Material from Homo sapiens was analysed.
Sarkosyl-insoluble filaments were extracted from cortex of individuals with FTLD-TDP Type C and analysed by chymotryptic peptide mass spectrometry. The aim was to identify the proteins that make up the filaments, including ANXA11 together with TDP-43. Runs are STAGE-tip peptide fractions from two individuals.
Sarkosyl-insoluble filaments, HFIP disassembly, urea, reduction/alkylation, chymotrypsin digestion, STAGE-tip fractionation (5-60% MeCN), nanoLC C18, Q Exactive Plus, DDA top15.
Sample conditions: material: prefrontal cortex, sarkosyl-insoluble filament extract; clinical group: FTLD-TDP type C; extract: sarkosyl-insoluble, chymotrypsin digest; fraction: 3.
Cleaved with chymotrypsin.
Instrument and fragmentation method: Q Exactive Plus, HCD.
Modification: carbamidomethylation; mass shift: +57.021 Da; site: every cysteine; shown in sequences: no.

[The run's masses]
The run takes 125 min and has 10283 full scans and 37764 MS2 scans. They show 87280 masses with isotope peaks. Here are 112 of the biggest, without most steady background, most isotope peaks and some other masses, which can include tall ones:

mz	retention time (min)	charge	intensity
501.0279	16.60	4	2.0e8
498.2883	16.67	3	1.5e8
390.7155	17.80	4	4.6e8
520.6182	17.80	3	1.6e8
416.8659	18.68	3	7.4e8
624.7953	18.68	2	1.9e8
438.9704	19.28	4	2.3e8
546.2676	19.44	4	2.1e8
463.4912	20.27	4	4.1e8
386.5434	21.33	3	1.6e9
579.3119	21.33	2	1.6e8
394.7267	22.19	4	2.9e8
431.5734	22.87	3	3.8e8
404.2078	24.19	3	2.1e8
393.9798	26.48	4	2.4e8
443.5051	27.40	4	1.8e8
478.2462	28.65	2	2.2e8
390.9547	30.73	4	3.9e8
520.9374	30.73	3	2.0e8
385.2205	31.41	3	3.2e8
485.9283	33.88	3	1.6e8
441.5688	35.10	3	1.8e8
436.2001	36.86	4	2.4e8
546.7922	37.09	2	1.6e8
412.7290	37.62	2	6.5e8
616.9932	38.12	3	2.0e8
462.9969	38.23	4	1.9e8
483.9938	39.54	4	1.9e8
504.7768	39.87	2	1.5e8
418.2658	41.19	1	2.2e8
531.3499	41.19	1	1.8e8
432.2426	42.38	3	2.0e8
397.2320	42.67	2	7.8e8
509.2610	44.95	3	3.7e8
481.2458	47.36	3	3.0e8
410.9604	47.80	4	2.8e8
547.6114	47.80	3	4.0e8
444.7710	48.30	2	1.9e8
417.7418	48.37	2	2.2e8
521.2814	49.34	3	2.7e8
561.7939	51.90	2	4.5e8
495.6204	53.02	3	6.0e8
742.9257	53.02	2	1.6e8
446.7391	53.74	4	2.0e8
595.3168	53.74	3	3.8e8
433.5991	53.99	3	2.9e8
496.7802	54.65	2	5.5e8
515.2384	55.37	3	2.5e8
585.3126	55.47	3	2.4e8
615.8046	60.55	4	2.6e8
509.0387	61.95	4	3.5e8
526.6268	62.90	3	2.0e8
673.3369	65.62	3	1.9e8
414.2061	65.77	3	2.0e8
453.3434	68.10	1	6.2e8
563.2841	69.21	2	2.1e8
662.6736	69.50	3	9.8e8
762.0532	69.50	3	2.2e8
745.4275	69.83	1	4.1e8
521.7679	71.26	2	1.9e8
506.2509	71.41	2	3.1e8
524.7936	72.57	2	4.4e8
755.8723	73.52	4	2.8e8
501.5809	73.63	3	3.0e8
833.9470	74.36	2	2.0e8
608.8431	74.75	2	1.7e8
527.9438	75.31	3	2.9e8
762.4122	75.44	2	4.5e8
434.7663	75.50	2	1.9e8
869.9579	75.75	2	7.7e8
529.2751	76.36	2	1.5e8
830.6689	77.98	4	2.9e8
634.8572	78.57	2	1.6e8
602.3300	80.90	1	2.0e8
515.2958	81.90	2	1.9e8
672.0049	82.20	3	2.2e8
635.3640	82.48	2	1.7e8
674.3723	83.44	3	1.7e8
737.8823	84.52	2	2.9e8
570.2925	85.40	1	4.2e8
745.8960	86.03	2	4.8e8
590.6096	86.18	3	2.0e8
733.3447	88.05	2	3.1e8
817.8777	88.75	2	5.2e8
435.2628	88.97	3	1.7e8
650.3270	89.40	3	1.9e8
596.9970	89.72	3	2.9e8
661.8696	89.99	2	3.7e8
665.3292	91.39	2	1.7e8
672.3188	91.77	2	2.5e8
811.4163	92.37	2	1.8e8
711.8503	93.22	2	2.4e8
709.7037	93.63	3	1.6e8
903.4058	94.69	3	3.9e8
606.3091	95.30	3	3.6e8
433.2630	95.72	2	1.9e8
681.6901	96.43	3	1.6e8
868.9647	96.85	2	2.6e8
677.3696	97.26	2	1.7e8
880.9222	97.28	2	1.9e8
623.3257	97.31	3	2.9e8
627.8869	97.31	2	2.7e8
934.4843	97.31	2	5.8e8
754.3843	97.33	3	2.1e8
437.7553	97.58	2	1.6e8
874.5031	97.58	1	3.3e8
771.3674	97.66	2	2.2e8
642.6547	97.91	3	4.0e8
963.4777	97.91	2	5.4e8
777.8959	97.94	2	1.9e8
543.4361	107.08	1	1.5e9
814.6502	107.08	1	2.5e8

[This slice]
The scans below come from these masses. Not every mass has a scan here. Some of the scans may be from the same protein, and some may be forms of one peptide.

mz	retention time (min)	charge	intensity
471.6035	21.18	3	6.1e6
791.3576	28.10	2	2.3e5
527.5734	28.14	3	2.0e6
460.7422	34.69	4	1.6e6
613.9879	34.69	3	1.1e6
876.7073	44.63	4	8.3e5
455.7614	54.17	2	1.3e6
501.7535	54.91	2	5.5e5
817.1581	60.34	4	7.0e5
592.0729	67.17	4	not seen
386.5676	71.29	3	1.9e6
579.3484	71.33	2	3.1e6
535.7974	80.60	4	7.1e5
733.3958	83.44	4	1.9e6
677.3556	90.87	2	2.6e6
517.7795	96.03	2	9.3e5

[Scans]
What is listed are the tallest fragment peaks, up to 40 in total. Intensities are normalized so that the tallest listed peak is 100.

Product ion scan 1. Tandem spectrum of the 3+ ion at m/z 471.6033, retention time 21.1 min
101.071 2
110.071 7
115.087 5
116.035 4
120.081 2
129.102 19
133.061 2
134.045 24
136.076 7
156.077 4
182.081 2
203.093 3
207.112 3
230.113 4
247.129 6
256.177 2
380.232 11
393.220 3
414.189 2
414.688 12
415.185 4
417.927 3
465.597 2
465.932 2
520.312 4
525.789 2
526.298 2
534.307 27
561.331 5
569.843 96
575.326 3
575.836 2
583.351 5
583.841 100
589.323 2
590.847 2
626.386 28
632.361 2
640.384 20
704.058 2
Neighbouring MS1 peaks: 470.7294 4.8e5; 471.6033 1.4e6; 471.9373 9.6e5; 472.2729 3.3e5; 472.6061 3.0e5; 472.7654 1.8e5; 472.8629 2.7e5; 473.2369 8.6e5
Assigned peaks: 583.84 b11++; 569.84 y10-NH3++; 534.31 b10++; 134.05 y1; 640.38 b12++; 247.13 y2; 230.11 a3; 116.04 y1-H2O; 575.33 b11-NH3++; 465.93 precursor-NH3+++; 525.79 b10-NH3++; 465.60 precursor-H2O+++; 101.07 a2
Sequence: GAERKIRQAGVID, probability 90%

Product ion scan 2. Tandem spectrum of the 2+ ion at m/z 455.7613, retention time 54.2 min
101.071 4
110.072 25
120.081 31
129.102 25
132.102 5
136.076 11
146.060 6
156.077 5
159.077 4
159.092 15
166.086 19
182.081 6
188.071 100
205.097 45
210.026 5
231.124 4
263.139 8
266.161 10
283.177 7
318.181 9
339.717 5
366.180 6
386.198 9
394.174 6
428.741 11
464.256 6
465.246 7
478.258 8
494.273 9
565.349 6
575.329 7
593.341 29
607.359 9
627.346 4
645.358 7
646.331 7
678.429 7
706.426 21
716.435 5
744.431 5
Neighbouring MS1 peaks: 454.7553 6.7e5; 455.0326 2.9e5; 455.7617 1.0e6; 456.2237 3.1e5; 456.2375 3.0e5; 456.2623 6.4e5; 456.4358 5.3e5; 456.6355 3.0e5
Assigned peaks: 205.10 y1; 593.34 b5; 110.07 immonium H; 706.43 b6; 159.09 immonium W; 266.16 b2; 318.18 y2; 494.27 b4; 645.36 y5; 678.43 a6; 465.25 int. HEVV; 575.33 b5-H2O; 565.35 a5; 366.18 int. HEV; 627.35 y5-H2O
Sequence: KHEVVIW, probability 70%

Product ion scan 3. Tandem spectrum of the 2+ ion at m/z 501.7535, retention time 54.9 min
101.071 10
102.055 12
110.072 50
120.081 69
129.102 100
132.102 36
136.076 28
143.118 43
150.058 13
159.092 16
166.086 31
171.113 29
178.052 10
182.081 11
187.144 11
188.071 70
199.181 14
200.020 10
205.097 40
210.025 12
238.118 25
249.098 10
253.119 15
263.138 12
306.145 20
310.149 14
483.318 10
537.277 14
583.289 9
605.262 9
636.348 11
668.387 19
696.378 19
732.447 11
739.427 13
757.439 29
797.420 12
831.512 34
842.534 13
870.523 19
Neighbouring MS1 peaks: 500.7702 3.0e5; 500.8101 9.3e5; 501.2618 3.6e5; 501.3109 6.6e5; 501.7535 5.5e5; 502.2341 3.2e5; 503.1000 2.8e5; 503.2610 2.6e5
Assigned peaks: 120.08 immonium F; 110.07 immonium H; 166.09 y1; 253.12 y2; 537.28 b5; 310.15 b3; 636.35 b6
Sequence: TAHLNVNSF, probability 99%

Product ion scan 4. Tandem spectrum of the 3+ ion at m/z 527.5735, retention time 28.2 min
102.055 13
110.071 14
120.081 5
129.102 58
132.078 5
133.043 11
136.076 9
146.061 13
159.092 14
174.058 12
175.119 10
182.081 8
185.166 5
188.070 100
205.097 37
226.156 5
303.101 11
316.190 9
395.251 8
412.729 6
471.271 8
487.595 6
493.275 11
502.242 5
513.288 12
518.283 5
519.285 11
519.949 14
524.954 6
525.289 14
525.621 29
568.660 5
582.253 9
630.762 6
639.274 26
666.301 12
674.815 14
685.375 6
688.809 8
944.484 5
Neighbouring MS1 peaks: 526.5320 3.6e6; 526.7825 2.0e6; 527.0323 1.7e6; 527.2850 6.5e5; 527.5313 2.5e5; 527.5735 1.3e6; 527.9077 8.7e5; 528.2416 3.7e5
Assigned peaks: 205.10 y1; 639.27 b11++; 159.09 immonium W; 133.04 immonium C(cam); 582.25 b10++; 688.81 b12++; 630.76 b11-NH3++; 685.38 b6; 502.24 b9++
Sequence: NQRTGKCSACNVW, probability 90%

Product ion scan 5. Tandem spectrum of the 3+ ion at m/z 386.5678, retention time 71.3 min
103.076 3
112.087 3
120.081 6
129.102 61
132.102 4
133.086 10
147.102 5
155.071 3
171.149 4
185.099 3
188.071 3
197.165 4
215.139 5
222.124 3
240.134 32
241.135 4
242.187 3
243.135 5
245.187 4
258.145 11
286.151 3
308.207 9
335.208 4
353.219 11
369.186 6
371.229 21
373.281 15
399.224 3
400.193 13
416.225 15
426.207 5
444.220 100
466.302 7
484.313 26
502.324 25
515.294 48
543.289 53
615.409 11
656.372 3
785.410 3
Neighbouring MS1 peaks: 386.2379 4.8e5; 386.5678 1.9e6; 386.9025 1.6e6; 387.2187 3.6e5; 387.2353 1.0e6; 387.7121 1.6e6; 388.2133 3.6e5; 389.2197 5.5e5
Assigned peaks: 444.22 b4; 543.29 b5; 515.29 a5; 240.13 int. EK-H2O; 484.31 y4-H2O; 502.32 y4; 371.23 int. IEK; 373.28 y3; 416.23 a4; 258.15 int. EK; 615.41 y5; 353.22 int. IEK-H2O; 308.21 y5++; 369.19 b3-H2O; 243.14 int. IE; 426.21 b4-H2O; 215.14 int. IE-CO; 132.10 y1; 245.19 y2; 185.10 b3-H2O++; 785.41 b7; 656.37 b6; 112.09 immonium R-NH3; 242.19 int. KL; 399.22 int. GVIE; 286.15 b2
Sequence: RETGVIEKLL, probability 99%

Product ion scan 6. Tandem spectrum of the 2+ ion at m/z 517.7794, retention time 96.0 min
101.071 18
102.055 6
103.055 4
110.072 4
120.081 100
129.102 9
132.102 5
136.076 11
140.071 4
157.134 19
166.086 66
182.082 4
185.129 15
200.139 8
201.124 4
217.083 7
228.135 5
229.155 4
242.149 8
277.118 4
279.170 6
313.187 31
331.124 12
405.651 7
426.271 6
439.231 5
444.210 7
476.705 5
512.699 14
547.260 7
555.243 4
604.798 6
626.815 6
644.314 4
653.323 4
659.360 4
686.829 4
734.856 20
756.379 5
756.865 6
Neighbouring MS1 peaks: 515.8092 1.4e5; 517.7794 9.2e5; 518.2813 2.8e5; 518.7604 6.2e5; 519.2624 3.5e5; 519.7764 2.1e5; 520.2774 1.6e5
Assigned peaks: 120.08 immonium F; 166.09 y1; 313.19 b3; 157.13 a2; 101.07 immonium Q; 185.13 b2; 331.12 int. SEN; 242.15 int. LQ; 200.14 int. NL-CO; 217.08 int. SE; 444.21 int. ISEN; 102.06 immonium E; 426.27 b4; 279.17 y2; 228.14 int. NL; 201.12 int. IS
Sequence: ALQISENLF, probability 90%

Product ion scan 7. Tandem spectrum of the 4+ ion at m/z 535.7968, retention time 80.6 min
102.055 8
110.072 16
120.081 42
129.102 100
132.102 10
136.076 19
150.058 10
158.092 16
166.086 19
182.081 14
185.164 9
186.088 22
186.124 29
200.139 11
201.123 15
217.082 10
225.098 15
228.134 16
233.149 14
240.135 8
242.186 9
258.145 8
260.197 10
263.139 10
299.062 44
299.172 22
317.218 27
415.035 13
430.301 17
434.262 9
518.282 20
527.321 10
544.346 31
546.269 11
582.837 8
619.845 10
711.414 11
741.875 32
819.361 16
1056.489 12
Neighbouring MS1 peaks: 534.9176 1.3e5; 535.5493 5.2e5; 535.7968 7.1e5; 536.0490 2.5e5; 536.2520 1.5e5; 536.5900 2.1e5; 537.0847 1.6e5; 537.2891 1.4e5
Assigned peaks: 741.88 b14++; 544.35 y5; 317.22 y3; 186.09 b2; 299.17 b3; 430.30 y4; 158.09 a2; 260.20 y2; 132.10 y1; 527.32 y5-NH3; 242.19 y2-H2O; 258.15 int. GVT; 240.14 int. GVT-H2O; 102.06 immonium E
Sequence: NALKPEKDVDGVTDINLGKL picked at isotope +1, probability 90%

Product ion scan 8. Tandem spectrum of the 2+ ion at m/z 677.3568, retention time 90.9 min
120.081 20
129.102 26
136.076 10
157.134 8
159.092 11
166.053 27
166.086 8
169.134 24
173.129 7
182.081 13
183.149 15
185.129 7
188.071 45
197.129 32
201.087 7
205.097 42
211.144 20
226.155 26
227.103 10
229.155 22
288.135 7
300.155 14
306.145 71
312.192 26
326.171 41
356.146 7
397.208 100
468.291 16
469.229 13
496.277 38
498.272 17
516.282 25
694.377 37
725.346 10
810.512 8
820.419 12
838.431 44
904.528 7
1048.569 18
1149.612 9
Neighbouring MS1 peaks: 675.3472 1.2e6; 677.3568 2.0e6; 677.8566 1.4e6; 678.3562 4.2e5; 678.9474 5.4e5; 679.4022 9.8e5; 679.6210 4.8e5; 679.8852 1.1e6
Assigned peaks: 306.15 y2; 838.43 b8; 205.10 y1; 694.38 int. PKPEEI; 312.19 int. PLT; 516.28 y4; 1048.57 b10; 498.27 y4-H2O; 469.23 int. PEEI; 820.42 b8-H2O; 159.09 immonium W; 725.35 b7; 1149.61 b11; 356.15 int. PEE; 288.14 y2-H2O
Sequence: GSPKPEEIPLTW, probability 90%

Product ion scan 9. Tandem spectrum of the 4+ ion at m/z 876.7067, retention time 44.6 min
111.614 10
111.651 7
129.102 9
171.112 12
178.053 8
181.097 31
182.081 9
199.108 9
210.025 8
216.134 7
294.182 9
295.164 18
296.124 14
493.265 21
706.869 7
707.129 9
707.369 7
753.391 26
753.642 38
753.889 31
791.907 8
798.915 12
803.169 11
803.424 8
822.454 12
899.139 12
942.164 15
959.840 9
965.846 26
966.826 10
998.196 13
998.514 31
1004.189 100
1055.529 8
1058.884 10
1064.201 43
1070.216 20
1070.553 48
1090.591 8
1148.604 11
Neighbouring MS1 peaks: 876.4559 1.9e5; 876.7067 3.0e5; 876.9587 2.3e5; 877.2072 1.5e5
Assigned peaks: 1004.19 b29+++; 1070.55 b31+++ isotope; 965.85 b28+++; 493.27 y4; 1070.22 b31+++; 295.16 y2; 942.16 b27+++; 899.14 b26+++; 822.45 b24+++; 182.08 y1
Sequence: SLSKGKGNKVSAEKVNKTHSVN[+0.9840]GITEEADPTIY picked at isotope +1, probability 65%; SLSKGKGN[+0.9840]KVSAEKVNKTHSVNGITEEADPTIY picked at isotope +1, probability 10%; SLSKGKGNKVSAEKVN[+0.9840]KTHSVNGITEEADPTIY picked at isotope +1, probability 10%

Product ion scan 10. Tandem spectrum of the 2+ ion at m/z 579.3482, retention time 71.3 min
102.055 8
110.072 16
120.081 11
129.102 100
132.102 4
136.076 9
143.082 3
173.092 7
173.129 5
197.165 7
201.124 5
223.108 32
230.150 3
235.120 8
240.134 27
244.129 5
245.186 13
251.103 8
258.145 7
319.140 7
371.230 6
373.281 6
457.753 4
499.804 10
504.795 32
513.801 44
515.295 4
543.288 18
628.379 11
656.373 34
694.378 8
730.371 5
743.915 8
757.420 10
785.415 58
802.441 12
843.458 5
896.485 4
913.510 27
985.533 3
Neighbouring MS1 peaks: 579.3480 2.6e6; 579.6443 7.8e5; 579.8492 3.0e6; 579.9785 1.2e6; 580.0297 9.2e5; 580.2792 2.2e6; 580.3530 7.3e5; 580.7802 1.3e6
Same neutral mass as scan 5, at another charge and at about the same time. Recurring here: scan 5's b5, b6, b7, y1, y2 and y3.
Assigned peaks: 785.42 b7; 513.80 b9++; 656.37 b6; 504.80 b9-H2O++; 913.51 b8; 240.13 int. EK-H2O; 543.29 b5; 245.19 y2; 628.38 a6; 757.42 a7; 102.06 immonium E; 258.15 int. EK; 371.23 int. IEK; 373.28 y3; 515.30 a5; 132.10 y1; 896.49 b8-NH3; 230.15 int. EK-CO
Sequence: RETGVIEKLL, probability 99%

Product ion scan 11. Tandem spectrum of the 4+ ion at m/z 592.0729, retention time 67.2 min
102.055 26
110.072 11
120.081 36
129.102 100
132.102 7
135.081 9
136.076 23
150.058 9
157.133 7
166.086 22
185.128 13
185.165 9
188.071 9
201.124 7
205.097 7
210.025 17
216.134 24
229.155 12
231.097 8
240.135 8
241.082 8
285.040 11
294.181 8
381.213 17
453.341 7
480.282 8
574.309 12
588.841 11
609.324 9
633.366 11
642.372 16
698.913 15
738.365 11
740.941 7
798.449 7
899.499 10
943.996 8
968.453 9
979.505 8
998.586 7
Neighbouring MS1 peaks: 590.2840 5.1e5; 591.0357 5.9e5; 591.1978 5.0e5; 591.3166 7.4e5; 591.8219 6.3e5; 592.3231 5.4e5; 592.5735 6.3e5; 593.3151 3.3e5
Assigned peaks: 129.10 b2++; 120.08 immonium F; 102.06 immonium E; 216.13 int. SK; 166.09 y1; 381.21 y3; 642.37 b12++; 698.91 b13++; 633.37 b12-H2O++; 738.37 y6; 968.45 y8; 609.32 y5; 294.18 y2; 231.10 int. TE; 480.28 y4
Sequence: KKLGINKTDPSTLTEEEVSKF picked at isotope +1, probability 99%

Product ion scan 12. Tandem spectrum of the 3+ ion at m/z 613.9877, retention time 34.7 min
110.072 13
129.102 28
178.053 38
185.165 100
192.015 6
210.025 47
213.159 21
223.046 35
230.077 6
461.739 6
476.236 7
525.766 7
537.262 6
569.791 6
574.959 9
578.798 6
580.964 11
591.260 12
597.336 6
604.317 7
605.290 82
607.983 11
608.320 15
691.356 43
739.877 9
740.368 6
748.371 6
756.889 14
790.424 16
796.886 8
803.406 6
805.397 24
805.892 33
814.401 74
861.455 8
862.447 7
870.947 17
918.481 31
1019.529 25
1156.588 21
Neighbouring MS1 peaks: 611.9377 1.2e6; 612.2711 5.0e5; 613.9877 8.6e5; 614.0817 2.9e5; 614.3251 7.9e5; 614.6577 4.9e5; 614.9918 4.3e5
Assigned peaks: 185.17 a2; 814.40 y15++; 691.36 y6; 805.89 y15-NH3++; 918.48 y9; 1019.53 y10; 805.40 y15-H2O++; 213.16 b2; 1156.59 y11; 870.95 y16++; 790.42 y7; 608.32 precursor-H2O+++ isotope; 756.89 y14++; 110.07 immonium H; 580.96 y16+++; 607.98 precursor-H2O+++; 861.46 y8; 604.32 y5; 525.77 b10++; 569.79 y11-H2O++; 578.80 y11++; 230.08 int. DN; 461.74 b8++; 748.37 y14-NH3++
Sequence: VIDNNKHTGAVSARNIM, probability 99%

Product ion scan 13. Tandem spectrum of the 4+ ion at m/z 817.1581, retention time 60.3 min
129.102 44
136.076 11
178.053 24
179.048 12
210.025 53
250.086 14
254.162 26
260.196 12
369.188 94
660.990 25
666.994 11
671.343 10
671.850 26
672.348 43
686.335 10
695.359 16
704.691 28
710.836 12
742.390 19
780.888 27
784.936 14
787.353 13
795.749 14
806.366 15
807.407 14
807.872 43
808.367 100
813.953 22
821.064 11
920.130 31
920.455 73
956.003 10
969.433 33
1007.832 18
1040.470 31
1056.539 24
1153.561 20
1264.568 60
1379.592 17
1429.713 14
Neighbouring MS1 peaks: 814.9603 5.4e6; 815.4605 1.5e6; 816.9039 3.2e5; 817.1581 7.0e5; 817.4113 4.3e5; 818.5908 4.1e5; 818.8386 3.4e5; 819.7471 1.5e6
Assigned peaks: 969.43 y8; 1040.47 y9; 704.69 b20+++; 1056.54 b20++; 1153.56 y10; 742.39 b21+++; 806.37 y7; 260.20 y2; 710.84 y13-H2O++; 136.08 immonium Y; 666.99 b19+++
Sequence: SNPKTTSPNKGKEKEAEDGIIAYDDCGVKL picked at isotope +1, probability 60%

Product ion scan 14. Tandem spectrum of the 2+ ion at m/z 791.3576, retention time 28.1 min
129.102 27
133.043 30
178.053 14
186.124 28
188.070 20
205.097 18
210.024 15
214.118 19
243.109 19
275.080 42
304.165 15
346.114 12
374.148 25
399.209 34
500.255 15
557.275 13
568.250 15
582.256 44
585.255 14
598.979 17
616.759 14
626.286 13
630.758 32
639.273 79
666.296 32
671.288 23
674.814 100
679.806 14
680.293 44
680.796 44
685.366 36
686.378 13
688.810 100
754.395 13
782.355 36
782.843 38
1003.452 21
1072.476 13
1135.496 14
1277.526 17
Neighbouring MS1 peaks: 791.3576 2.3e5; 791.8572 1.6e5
Assigned peaks: 688.81 b12++; 639.27 b11++; 680.80 b12-NH3++ isotope; 582.26 b10++; 680.29 b12-NH3++; 275.08 int. CN; 685.37 b6; 399.21 b3; 630.76 b11-NH3++; 133.04 immonium C(cam); 186.12 int. GK; 374.15 int. CNV; 243.11 b2; 214.12 int. NV; 205.10 y1; 1277.53 b11; 500.26 b4; 304.17 y2; 679.81 b12-H2O++; 557.28 b5; 346.11 int. ACN
Sequence: NQRTGKCSACNVW picked at isotope +1, probability 99%

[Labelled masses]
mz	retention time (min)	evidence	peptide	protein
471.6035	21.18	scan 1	GAERKIRQAGVID	CSDE1
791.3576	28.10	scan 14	NQRTGKCSACNVW picked at isotope +1	CSDE1
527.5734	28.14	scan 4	NQRTGKCSACNVW	CSDE1
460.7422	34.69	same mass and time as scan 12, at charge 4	VIDNNKHTGAVSARNIM	CSDE1
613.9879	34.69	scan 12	VIDNNKHTGAVSARNIM	CSDE1
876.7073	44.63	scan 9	SLSKGKGNKVSAEKVNKTHSVN[+0.9840]GITEEADPTIY picked at isotope +1 (uncertain)	CSDE1
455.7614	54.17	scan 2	KHEVVIW (uncertain)	-
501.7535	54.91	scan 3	TAHLNVNSF	MTHFD1L
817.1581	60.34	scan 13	SNPKTTSPNKGKEKEAEDGIIAYDDCGVKL picked at isotope +1 (uncertain)	CSDE1, if the peptide is right
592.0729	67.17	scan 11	KKLGINKTDPSTLTEEEVSKF picked at isotope +1	MTHFD1L
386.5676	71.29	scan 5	RETGVIEKLL	CSDE1
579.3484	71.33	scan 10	RETGVIEKLL	CSDE1
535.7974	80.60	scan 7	NALKPEKDVDGVTDINLGKL picked at isotope +1	MTHFD1L
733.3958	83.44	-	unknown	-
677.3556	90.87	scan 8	GSPKPEEIPLTW	MTHFD1L
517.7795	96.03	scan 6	ALQISENLF	MTHFD1L

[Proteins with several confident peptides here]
- Scans 1, 4, 5, 9, 10, 12 and 14: 5 peptides of Cold shock domain-containing protein E1 (CSDE1, O75534). These scans cover residues 25-34, 161-177, 565-597, 724-736 and 786-798 of its 798 residues. Scan 13 may belong here too.
- Scans 3, 6, 7, 8 and 11: 5 peptides of Monofunctional C1-tetrahydrofolate synthase, mitochondrial (MTHFD1L, Q6UB35). These scans cover residues 157-165, 171-190, 270-281, 441-449 and 541-561 of its 978 residues.